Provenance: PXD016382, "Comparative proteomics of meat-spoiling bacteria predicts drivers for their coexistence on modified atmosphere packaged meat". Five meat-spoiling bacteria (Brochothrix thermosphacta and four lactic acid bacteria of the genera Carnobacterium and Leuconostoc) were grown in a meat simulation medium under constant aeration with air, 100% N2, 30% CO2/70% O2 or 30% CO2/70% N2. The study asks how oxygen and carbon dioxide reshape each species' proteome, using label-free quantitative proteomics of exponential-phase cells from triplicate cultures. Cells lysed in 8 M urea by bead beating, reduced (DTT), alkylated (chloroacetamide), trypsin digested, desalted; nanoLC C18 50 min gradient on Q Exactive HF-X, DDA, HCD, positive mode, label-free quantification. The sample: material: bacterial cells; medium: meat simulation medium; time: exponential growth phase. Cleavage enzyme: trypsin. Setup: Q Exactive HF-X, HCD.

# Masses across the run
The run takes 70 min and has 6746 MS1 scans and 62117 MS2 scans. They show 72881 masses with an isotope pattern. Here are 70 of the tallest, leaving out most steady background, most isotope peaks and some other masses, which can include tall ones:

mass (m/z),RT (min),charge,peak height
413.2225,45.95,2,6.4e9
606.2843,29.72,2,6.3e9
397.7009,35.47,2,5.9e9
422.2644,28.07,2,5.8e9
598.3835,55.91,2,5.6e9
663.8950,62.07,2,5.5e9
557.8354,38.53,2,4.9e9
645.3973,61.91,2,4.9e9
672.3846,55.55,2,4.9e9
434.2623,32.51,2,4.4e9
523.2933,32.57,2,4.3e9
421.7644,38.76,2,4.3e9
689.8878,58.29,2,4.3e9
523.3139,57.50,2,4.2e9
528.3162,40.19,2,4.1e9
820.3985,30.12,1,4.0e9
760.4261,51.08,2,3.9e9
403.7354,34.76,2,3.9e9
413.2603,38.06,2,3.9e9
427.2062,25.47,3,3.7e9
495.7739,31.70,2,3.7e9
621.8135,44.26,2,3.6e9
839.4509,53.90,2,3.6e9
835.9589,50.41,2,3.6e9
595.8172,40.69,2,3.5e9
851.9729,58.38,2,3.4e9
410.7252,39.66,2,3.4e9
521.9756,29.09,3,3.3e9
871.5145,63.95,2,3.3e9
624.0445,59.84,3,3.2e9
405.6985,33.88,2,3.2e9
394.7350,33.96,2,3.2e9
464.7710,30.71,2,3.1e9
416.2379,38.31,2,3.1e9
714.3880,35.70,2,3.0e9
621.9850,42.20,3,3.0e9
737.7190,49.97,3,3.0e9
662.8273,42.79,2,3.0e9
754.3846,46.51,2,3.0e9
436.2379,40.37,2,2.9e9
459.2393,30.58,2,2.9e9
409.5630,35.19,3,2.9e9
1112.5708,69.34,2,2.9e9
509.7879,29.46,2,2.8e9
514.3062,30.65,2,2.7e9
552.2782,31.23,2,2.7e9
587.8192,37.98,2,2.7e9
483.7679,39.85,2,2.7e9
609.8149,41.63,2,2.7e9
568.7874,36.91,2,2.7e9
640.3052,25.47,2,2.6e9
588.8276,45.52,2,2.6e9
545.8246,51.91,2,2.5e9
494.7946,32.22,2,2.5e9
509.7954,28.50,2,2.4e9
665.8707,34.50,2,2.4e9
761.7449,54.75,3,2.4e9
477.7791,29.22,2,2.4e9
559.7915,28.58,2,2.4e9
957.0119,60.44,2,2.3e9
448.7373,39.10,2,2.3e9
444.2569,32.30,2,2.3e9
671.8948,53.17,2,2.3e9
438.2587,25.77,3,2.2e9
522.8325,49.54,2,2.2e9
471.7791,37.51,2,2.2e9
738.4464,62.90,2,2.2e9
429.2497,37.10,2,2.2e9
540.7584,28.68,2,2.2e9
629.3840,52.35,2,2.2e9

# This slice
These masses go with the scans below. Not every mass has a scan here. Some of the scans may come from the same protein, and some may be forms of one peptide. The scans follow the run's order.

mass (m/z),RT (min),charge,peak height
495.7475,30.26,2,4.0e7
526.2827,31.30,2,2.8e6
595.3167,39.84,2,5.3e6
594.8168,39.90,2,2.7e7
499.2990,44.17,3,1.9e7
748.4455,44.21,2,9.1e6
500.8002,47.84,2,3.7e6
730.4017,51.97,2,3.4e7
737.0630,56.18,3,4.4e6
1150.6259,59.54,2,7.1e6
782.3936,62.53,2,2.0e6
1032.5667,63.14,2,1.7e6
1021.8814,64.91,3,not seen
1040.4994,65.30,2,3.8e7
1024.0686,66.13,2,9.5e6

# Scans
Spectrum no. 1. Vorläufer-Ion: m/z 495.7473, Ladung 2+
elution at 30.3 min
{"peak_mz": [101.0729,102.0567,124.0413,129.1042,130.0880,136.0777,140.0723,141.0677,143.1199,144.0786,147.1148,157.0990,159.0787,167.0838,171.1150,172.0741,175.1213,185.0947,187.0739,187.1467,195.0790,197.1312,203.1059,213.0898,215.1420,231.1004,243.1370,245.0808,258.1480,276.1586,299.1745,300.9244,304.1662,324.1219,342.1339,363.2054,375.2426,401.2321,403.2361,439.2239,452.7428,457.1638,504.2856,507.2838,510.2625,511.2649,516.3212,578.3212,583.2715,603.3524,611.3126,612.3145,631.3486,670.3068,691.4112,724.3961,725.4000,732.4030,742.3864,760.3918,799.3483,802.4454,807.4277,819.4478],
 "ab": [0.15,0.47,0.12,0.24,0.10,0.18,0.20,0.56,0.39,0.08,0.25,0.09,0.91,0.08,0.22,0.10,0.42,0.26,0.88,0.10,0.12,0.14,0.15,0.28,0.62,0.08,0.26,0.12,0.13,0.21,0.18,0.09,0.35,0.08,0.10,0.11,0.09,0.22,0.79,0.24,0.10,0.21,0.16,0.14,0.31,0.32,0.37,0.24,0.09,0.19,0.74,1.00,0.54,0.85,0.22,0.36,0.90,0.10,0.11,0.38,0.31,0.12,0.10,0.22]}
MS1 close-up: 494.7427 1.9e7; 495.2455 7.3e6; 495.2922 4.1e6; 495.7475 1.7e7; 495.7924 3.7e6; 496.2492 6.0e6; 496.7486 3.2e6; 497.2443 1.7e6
Candidates, best first: {"ETEDIVER": "99%"}
Matched peaks: 102.0567 = a1; 175.1213 = y1; 203.1059 = a2; 213.0898 = b2-H2O; 231.1004 = b2; 304.1662 = y2; 342.1339 = b3-H2O; 403.2361 = y3; 457.1638 = b4-H2O; 516.3212 = y4; 631.3486 = y5; 742.3864 = y6-H2O; 760.3918 = y6
Probably co-isolated: AVQLASATTK, charge 2, m/z 495.29; its peaks: 147.1148 = y1; 171.1150 = b2; 299.1745 = b3; 507.2838 = y5; 578.3212 = y6; 691.4112 = y7

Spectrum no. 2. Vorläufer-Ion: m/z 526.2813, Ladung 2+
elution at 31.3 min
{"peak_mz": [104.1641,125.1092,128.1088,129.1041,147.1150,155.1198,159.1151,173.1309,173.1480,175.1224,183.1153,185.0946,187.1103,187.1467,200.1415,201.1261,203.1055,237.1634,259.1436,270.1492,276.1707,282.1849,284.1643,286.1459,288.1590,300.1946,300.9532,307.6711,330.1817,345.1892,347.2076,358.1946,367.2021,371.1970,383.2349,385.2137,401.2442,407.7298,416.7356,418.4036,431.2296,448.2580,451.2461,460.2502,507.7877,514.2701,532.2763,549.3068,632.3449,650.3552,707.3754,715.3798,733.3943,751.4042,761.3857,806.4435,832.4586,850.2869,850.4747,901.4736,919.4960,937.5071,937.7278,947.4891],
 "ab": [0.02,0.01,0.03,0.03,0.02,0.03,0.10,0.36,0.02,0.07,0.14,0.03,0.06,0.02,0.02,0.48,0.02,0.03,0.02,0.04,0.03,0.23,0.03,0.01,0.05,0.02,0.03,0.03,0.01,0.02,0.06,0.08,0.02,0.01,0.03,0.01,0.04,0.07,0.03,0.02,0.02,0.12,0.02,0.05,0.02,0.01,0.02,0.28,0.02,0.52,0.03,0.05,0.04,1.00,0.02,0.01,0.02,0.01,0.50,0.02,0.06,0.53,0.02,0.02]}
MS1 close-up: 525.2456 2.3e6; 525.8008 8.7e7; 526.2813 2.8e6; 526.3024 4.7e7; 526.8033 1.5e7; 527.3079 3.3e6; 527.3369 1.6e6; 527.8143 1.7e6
Candidates, best first: no peptide assigned

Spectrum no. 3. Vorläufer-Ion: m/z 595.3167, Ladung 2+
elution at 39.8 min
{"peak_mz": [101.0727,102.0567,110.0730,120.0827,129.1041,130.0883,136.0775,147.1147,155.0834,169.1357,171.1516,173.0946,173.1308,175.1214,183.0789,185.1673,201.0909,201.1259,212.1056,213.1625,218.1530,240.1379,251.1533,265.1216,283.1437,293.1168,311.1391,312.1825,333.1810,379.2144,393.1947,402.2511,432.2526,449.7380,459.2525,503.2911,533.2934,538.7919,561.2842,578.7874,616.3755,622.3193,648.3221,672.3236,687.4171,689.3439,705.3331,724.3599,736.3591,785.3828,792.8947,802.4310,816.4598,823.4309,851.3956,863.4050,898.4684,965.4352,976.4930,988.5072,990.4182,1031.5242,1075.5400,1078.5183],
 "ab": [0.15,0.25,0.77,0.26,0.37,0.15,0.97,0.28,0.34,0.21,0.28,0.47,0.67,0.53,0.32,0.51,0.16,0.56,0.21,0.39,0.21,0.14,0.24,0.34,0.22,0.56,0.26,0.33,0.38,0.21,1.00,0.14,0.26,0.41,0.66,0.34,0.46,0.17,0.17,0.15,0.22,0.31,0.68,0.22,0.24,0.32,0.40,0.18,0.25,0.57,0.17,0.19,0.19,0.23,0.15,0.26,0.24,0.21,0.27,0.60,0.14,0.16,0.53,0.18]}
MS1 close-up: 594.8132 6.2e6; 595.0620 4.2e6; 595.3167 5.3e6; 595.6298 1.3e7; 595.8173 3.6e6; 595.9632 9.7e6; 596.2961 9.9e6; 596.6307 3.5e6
Candidates, best first: {"LSGDEALAVADK via the M+1 peak": "99%"}
Matched peaks: 102.0567 = imm. E; 129.1041 = y1-H2O; 130.0883 = y1-NH3; 147.1147 = y1; 173.1308 = a2; 201.1259 = b2; 240.1379 = b3-H2O; 333.1810 = y3; 432.2526 = y4; 503.2911 = y5; 616.3755 = y6; 687.4171 = y7; 816.4598 = y8; 988.5072 = y10; 1075.5400 = y11

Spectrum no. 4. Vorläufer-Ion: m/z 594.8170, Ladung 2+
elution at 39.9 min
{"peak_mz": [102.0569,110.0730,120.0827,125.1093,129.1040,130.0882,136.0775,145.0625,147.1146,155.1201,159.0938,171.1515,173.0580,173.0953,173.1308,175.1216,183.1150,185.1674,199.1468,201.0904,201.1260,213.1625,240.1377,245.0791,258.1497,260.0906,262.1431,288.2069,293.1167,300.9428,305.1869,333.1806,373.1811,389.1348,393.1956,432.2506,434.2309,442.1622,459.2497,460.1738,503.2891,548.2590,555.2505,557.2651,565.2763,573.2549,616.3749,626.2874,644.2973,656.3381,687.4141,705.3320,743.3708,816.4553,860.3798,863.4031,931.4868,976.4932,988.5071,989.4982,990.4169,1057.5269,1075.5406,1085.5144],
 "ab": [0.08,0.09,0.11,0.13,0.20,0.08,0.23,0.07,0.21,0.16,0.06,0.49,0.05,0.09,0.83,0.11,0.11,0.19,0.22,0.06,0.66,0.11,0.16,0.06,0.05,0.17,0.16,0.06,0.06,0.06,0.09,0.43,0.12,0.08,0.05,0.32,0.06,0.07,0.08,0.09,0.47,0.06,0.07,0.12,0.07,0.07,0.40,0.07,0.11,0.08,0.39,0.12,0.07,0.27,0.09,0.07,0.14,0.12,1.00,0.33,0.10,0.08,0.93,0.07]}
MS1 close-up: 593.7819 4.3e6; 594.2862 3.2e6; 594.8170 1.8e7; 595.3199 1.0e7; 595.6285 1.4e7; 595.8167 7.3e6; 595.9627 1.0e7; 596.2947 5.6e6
Candidates, best first: {"LSGDEALAVADK": "99%"}
Matched peaks: 102.0569 = imm. E; 129.1040 = y1-H2O; 130.0882 = y1-NH3; 145.0625 = internal SG; 147.1146 = y1; 173.0580 = internal GD; 173.0953 = internal EA-CO; 173.1308 = a2; 183.1150 = b2-H2O; 201.0904 = internal EA; 201.1260 = b2; 240.1377 = b3-H2O; 245.0791 = internal DE; 258.1497 = b3; 260.0906 = internal SGD; 262.1431 = y2; 333.1806 = y3; 389.1348 = internal SGDE; 432.2506 = y4; 503.2891 = y5; 555.2505 = b6-H2O; 573.2549 = b6; 616.3749 = y6; 687.4141 = y7; 816.4553 = y8; 931.4868 = y9; 988.5071 = y10; 1057.5269 = y11-H2O; 1075.5406 = y11

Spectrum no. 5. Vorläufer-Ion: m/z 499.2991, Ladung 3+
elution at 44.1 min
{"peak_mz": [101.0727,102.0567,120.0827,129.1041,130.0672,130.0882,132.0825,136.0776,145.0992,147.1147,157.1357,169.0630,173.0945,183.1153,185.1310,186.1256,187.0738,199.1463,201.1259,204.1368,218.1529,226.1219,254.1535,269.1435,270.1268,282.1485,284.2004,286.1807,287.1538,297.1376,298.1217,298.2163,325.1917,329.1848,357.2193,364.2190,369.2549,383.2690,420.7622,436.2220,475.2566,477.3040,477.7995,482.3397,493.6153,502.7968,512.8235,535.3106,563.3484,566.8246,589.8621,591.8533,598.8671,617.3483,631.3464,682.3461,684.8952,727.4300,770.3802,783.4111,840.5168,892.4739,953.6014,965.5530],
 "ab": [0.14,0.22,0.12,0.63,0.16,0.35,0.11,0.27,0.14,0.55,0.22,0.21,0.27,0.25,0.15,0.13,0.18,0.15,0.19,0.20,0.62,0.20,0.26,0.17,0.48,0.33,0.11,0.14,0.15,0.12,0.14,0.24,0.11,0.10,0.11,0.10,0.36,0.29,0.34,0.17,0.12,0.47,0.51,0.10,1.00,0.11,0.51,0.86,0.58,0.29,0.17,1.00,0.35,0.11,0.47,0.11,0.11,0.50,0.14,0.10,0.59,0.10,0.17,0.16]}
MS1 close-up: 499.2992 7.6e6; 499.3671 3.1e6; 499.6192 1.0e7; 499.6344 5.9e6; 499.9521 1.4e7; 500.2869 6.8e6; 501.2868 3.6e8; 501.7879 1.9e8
Candidates, best first: {"EGLATAIIGRPNVGK": "99%"}
Matched peaks: 102.0567 = a1; 129.1041 = y1-H2O; 130.0882 = y1-NH3; 145.0992 = internal AT-CO; 147.1147 = y1; 157.1357 = internal LA-CO; 169.0630 = b2-H2O; 173.0945 = internal AT; 185.1310 = internal LA; 186.1256 = y2-H2O; 187.0738 = b2; 204.1368 = y2; 282.1485 = b3-H2O; 284.2004 = internal IIG; 286.1807 = y3-NH3; 298.2163 = internal AII; 357.2193 = internal LATA; 364.2190 = y7++; 420.7622 = y8++; 477.3040 = y9++; 512.8235 = y10++; 563.3484 = y11++; 589.8621 = y12-H2O++; 598.8671 = y12++; 727.4300 = y7; 840.5168 = y8; 953.6014 = y9; 965.5530 = b10-NH3

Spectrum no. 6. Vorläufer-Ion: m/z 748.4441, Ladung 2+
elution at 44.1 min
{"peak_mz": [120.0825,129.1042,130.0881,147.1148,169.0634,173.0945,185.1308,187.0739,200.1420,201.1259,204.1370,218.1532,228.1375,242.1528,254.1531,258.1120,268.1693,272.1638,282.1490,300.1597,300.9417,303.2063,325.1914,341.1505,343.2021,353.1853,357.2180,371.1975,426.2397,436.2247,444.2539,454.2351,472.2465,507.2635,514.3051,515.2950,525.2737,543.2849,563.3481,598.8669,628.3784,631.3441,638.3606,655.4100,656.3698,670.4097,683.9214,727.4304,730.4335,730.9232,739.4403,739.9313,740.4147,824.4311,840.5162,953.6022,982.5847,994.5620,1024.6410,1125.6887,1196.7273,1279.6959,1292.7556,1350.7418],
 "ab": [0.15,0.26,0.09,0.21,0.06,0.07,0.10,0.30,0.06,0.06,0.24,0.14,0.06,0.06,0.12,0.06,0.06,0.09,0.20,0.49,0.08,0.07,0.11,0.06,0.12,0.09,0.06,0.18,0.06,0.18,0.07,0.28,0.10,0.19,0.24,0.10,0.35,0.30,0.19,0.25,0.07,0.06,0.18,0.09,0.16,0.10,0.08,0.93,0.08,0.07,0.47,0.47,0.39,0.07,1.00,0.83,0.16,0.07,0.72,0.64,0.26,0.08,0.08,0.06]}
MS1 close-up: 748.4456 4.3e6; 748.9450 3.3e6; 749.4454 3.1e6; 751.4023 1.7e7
Same neutral mass as scan 5, at another charge and at about the same time. Recurring here: that scan's b2, y1, y2, y7, y8, y9, y11++ and y12++.
Candidates, best first: {"EGLATAIIGRPNVGK": "99%"}
Matched peaks: 129.1042 = y1-H2O; 130.0881 = y1-NH3; 147.1148 = y1; 169.0634 = b2-H2O; 173.0945 = internal AT; 185.1308 = internal LA; 187.0739 = b2; 204.1370 = y2; 242.1528 = internal GLA; 272.1638 = a3; 282.1490 = b3-H2O; 300.1597 = b3; 303.2063 = y3; 343.2021 = a4; 353.1853 = b4-H2O; 357.2180 = internal LATA; 371.1975 = b4; 444.2539 = a5; 454.2351 = b5-H2O; 472.2465 = b5; 514.3051 = y5; 525.2737 = b6-H2O; 543.2849 = b6; 563.3481 = y11++; 598.8669 = y12++; 628.3784 = a7; 638.3606 = b7-H2O; 655.4100 = y13++; 656.3698 = b7; 670.4097 = y6; 683.9214 = y14++; 727.4304 = y7; 739.4403 = prec-H2O++; 739.9313 = prec-NH3++; 840.5162 = y8; 953.6022 = y9; 982.5847 = b10; 1024.6410 = y10; 1125.6887 = y11; 1196.7273 = y12; 1292.7556 = b13

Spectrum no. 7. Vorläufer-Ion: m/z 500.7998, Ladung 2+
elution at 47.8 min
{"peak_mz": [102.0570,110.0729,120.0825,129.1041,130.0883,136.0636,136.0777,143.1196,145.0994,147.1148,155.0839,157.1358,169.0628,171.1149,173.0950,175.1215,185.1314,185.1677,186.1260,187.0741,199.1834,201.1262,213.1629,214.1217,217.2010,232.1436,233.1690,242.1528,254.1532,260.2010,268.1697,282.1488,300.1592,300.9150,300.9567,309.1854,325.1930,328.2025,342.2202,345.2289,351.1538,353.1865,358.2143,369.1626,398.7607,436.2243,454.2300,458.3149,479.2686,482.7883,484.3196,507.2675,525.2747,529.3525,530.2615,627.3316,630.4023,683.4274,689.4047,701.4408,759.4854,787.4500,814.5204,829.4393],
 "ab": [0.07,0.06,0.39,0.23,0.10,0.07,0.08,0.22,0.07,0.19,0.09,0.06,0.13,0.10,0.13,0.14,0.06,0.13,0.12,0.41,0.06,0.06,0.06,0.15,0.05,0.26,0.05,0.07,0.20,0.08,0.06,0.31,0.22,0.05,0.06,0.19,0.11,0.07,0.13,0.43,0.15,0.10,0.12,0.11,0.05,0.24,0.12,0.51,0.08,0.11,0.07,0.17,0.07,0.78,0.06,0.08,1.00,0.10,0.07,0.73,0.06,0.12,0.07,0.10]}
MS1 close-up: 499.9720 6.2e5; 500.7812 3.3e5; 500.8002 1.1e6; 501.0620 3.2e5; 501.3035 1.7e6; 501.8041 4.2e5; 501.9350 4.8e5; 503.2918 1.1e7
Compared with scan 6, this peptide measures about 495.29 Da lighter. Shared peaks include that scan's b2 and b3. Moved by the same mass: scan 6's y6 to 175.1215 (y1 here), y7 to 232.1436 (y2 here), y8 to 345.2289 (y3 here), y9 to 458.3149 (y4 here), y10 to 529.3525 (y5 here).
Candidates, best first: {"EGLATAIIGR": "99%"}
Matched peaks: 102.0570 = a1; 143.1196 = internal GL-CO; 145.0994 = internal AT-CO; 155.0839 = internal AT-H2O; 157.1358 = internal LA-CO; 169.0628 = b2-H2O; 171.1149 = internal GL; 173.0950 = internal AT; 175.1215 = y1; 185.1314 = internal LA; 187.0741 = b2; 232.1436 = y2; 242.1528 = internal GLA; 282.1488 = b3-H2O; 300.1592 = b3; 328.2025 = y3-NH3; 342.2202 = y7-H2O++; 345.2289 = y3; 353.1865 = b4-H2O; 398.7607 = y8-H2O++; 458.3149 = y4; 525.2747 = b6-H2O; 529.3525 = y5; 630.4023 = y6; 683.4274 = y7-H2O; 701.4408 = y7; 814.5204 = y8

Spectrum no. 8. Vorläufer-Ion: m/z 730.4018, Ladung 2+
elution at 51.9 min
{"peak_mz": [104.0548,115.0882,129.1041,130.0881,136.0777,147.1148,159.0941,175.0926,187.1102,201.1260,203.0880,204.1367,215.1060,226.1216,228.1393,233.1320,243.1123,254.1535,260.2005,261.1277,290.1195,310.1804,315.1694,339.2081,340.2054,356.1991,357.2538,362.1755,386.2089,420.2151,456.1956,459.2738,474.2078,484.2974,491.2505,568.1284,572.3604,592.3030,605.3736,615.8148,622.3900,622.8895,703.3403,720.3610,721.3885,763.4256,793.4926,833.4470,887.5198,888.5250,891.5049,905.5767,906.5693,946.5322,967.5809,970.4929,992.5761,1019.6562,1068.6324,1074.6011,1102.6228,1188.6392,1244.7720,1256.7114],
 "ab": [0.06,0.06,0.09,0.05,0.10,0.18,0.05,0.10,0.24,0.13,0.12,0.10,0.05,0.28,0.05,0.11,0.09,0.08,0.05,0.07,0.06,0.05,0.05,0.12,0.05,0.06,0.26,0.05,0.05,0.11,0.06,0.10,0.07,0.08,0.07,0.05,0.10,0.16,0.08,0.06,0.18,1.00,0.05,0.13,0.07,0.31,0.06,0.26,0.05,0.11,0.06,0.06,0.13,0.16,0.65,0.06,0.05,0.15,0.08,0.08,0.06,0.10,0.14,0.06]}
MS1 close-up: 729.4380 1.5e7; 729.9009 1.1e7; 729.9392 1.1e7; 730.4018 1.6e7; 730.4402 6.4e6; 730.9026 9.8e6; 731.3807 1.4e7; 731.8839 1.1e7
Candidates, best first: {"ASINQLLQTASEGK": "99%"}
Matched peaks: 129.1041 = y1-H2O; 130.0881 = y1-NH3; 147.1148 = y1; 187.1102 = y2-NH3; 204.1367 = y2; 254.1535 = b3-H2O; 315.1694 = y3-H2O; 356.1991 = internal INQ; 386.2089 = b4; 420.2151 = y4; 491.2505 = y5; 592.3030 = y6; 703.3403 = y7-NH3; 720.3610 = y7; 721.3885 = prec-H2O++; 833.4470 = y8; 946.5322 = y9; 1074.6011 = y10; 1188.6392 = y11

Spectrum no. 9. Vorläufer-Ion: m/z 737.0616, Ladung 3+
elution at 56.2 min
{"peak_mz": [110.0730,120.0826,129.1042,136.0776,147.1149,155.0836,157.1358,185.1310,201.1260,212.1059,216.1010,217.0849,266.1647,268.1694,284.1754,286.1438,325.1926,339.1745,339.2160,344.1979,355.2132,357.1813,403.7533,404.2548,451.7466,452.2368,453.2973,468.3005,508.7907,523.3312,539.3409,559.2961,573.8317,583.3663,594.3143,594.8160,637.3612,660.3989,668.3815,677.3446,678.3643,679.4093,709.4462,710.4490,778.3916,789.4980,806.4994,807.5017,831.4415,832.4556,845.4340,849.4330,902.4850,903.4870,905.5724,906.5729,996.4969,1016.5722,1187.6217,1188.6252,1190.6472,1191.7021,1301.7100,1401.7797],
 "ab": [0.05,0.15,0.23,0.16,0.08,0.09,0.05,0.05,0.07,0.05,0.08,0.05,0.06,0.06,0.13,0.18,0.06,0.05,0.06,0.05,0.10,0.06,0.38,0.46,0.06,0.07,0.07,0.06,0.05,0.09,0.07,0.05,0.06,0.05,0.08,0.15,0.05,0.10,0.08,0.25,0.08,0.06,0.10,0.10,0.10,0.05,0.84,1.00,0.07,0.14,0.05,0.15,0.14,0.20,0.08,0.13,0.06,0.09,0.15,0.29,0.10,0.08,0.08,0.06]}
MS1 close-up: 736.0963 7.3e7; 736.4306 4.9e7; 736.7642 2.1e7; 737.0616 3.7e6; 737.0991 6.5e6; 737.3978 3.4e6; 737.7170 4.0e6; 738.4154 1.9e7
Candidates, best first: unknown

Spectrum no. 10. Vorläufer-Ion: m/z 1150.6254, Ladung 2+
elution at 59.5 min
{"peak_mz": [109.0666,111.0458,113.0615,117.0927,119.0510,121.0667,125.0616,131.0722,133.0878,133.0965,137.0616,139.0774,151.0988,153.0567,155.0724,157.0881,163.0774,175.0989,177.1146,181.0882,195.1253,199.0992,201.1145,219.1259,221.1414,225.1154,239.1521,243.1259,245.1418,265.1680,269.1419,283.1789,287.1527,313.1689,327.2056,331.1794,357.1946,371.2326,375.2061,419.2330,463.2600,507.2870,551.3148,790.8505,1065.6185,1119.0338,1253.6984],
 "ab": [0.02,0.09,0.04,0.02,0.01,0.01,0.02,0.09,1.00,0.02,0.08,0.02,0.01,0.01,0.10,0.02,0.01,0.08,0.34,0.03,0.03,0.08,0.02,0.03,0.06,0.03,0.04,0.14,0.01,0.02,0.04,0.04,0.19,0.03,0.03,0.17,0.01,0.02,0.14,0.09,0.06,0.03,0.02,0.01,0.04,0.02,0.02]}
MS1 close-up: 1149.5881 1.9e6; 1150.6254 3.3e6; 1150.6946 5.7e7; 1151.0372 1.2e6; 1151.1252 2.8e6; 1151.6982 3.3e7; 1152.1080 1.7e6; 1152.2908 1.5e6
Candidates, best first: {"SLEFDTIAAVSTPPGEGAIGIVR": "60%"}
Matched peaks: 1065.6185 = y11; 1253.6984 = y13

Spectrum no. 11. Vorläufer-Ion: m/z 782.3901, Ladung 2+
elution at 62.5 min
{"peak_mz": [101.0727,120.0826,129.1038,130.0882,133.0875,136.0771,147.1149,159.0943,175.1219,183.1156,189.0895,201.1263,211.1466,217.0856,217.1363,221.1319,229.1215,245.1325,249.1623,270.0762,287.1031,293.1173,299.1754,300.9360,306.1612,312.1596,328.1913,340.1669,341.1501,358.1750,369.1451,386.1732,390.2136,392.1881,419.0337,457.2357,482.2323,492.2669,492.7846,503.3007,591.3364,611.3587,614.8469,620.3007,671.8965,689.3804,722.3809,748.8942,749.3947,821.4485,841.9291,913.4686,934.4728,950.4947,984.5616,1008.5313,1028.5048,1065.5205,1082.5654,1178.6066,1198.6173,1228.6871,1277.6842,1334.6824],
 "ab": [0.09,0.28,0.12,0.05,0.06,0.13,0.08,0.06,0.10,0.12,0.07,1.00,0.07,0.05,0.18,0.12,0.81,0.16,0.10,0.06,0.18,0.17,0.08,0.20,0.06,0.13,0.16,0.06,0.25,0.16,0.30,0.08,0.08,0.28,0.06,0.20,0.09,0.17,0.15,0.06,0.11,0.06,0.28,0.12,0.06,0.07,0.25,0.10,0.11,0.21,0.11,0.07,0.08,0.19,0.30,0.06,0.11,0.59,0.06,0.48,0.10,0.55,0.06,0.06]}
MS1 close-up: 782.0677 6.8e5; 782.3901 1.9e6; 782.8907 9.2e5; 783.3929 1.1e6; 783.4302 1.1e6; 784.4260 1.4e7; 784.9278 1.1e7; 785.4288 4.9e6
Candidates, best first: {"NN[+0.9840]GVIDEVMVSVMR": "98%"}
Matched peaks: 175.1219 = y1; 270.0762 = b3-NH3; 287.1031 = b3; 306.1612 = y2; 328.1913 = internal VID; 358.1750 = a4; 369.1451 = b4-NH3; 386.1732 = b4; 457.2357 = internal VIDE; 482.2323 = b5-NH3; 492.2669 = y4; 591.3364 = y5; 722.3809 = y6; 821.4485 = y7; 950.4947 = y8; 1065.5205 = y9; 1178.6066 = y10; 1277.6842 = y11

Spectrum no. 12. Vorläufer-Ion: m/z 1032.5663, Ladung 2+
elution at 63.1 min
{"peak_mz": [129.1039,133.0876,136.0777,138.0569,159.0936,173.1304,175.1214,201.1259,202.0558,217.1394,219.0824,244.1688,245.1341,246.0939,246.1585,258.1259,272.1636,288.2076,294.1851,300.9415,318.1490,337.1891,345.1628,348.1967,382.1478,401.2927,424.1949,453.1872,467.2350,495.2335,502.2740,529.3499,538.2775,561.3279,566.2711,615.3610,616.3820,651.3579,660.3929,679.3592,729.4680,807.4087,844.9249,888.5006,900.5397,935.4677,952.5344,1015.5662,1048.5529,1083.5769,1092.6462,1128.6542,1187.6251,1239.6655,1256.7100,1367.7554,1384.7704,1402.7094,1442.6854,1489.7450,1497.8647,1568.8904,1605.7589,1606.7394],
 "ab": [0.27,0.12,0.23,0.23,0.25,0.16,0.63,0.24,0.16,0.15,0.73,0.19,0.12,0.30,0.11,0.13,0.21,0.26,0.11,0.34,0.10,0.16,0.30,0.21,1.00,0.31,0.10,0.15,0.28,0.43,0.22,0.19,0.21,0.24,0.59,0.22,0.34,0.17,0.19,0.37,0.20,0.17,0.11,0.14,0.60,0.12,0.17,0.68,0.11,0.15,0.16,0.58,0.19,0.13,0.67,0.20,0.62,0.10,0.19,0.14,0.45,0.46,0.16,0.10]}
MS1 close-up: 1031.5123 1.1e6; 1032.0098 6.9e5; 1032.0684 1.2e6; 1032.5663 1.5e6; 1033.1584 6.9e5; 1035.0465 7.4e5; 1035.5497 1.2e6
Candidates, best first: {"AM[+15.9949]YLALQQLDGNLSQLIR via the M+1 peak": "99%"}
Matched peaks: 136.0777 = imm. Y; 173.1304 = internal LS-CO; 175.1214 = y1; 201.1259 = internal LS; 219.0824 = b2; 288.2076 = y2; 318.1490 = b3-CH4SO; 348.1967 = internal YLA; 382.1478 = b3; 401.2927 = y3; 424.1949 = internal M[+15.9949]YL; 467.2350 = a4; 495.2335 = b4; 502.2740 = b5-CH4SO; 529.3499 = y4; 538.2775 = a5; 566.2711 = b5; 615.3610 = b6-CH4SO; 616.3820 = y5; 651.3579 = a6; 679.3592 = b6; 729.4680 = y6; 807.4087 = b7; 900.5397 = y8; 935.4677 = b8; 1015.5662 = y9; 1048.5529 = b9; 1128.6542 = y10; 1239.6655 = y11-NH3; 1256.7100 = y11; 1367.7554 = y12-NH3; 1384.7704 = y12; 1497.8647 = y13; 1568.8904 = y14

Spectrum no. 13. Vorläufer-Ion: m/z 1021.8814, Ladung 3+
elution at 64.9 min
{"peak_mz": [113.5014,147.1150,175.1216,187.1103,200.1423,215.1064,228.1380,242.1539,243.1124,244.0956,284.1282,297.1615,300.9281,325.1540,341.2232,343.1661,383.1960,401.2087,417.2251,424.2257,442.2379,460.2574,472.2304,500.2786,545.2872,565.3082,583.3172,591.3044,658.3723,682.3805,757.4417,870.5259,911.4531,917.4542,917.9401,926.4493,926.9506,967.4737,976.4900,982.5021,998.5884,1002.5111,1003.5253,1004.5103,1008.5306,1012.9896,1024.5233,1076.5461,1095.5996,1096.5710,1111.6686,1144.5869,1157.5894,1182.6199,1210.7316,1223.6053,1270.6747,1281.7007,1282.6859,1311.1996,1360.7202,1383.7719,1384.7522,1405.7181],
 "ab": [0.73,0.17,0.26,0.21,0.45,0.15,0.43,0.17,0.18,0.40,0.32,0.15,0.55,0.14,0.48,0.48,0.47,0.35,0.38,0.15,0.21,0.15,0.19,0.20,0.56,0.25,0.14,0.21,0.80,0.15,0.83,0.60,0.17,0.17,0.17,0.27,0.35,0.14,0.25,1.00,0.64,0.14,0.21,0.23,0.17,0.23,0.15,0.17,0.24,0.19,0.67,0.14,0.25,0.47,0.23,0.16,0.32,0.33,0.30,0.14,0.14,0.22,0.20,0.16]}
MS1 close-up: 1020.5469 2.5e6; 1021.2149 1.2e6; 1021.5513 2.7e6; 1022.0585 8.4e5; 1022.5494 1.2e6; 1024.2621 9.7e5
Candidates, best first: {"ENVVEINC[+57.0215]HGGITSVNQVLQLVLQNGAR via the M+2 peak": "30%", "ENVVEIN[+0.9840]C[+57.0215]HGGITSVNQVLQLVLQNGAR via the M+1 peak": "30%", "ENVVEINC[+57.0215]HGGITSVN[+0.9840]QVLQLVLQNGAR via the M+1 peak": "20%", "ENVVEINC[+57.0215]HGGITSVNQ[+0.9840]VLQLVLQNGAR via the M+1 peak": "5%"}
A deamidated peptide is hard to tell from a heavier isotope of the unmodified one.
Matched peaks (best match): 175.1216 = y1; 228.1380 = internal GGI; 243.1124 = internal NGA; 244.0956 = b2; 325.1540 = b3-H2O; 341.2232 = internal QVL; 343.1661 = b3; 417.2251 = y4; 424.2257 = b4-H2O; 442.2379 = b4; 545.2872 = y5; 658.3723 = y6; 757.4417 = y7; 870.5259 = y8; 917.9401 = b17-NH3++; 926.4493 = b17++; 926.9506 = b17++ 13C; 967.4737 = b18-NH3++; 998.5884 = y9; 1111.6686 = y10; 1144.5869 = b21-NH3++

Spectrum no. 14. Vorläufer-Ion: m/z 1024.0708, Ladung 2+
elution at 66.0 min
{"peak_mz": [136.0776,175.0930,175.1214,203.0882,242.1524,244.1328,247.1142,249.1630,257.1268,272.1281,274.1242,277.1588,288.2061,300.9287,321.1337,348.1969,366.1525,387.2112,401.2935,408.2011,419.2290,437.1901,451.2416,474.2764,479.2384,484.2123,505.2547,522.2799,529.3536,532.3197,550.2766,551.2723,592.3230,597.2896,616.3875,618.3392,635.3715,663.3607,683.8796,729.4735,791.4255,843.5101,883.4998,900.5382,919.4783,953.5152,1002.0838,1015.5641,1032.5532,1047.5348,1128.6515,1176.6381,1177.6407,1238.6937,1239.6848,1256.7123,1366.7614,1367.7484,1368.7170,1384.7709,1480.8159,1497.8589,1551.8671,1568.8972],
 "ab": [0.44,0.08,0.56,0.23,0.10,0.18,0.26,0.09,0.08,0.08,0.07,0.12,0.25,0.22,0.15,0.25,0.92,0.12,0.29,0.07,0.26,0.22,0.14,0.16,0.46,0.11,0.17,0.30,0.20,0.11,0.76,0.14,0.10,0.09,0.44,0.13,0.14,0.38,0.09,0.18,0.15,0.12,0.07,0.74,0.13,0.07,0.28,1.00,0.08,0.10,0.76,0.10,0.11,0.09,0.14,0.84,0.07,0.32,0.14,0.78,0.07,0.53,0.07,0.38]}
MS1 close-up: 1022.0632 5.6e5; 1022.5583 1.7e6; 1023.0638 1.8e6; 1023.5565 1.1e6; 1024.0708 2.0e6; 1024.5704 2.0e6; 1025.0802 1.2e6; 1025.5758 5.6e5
Candidates, best first: {"AMYLALQQLDGNLSQLIR": "99%"}
Matched peaks: 136.0776 = imm. Y; 175.0930 = a2; 175.1214 = y1; 203.0882 = b2; 242.1524 = internal LQ; 249.1630 = internal YL-CO; 257.1268 = internal QQ; 277.1588 = internal YL; 288.2061 = y2; 348.1969 = internal YLA; 366.1525 = b3; 401.2935 = y3; 408.2011 = internal MYL; 451.2416 = a4; 479.2384 = b4; 522.2799 = a5; 529.3536 = y4; 550.2766 = b5; 616.3875 = y5; 635.3715 = a6; 663.3607 = b6; 683.8796 = y12-H2O++; 729.4735 = y6; 791.4255 = b7; 843.5101 = y7; 883.4998 = y8-NH3; 900.5382 = y8; 919.4783 = b8; 1015.5641 = y9; 1128.6515 = y10; 1238.6937 = y11-H2O; 1239.6848 = y11-NH3; 1256.7123 = y11; 1366.7614 = y12-H2O; 1367.7484 = y12-NH3; 1384.7709 = y12; 1480.8159 = y13-NH3; 1497.8589 = y13; 1551.8671 = y14-NH3; 1568.8972 = y14

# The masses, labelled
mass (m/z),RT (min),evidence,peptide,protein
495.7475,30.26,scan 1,ETEDIVER,mnmE
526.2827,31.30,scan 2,unlabelled,-
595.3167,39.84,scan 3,LSGDEALAVADK via the M+1 peak,mnmE
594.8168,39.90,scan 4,LSGDEALAVADK,mnmE
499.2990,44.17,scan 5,EGLATAIIGRPNVGK,mnmE
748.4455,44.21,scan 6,EGLATAIIGRPNVGK,mnmE
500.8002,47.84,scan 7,EGLATAIIGR,mnmE
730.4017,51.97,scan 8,ASINQLLQTASEGK,mnmE
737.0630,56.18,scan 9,unlabelled,-
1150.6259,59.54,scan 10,SLEFDTIAAVSTPPGEGAIGIVR (uncertain),"mnmE, if the peptide is right"
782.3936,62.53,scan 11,NN[+0.9840]GVIDEVMVSVMR,mnmE
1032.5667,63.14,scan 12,AM[+15.9949]YLALQQLDGNLSQLIR via the M+1 peak,mnmE
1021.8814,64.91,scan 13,ENVVEINC[+57.0215]HGGITSVNQVLQLVLQNGAR via the M+2 peak (uncertain),mnmE
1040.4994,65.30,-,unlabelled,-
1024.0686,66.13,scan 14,AMYLALQQLDGNLSQLIR,mnmE

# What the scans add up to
- Scans 1, 3, 4, 5, 6, 7, 8, 11, 12, 13 and 14: 8 peptides of tRNA modification GTPase MnmE (mnmE, A0A7Z8CZH7). These scans cover residues 28-39, 66-79, 87-114, 150-167, 209-222, 226-240 and 287-294 of its 465 residues. Scan 10 may belong here too.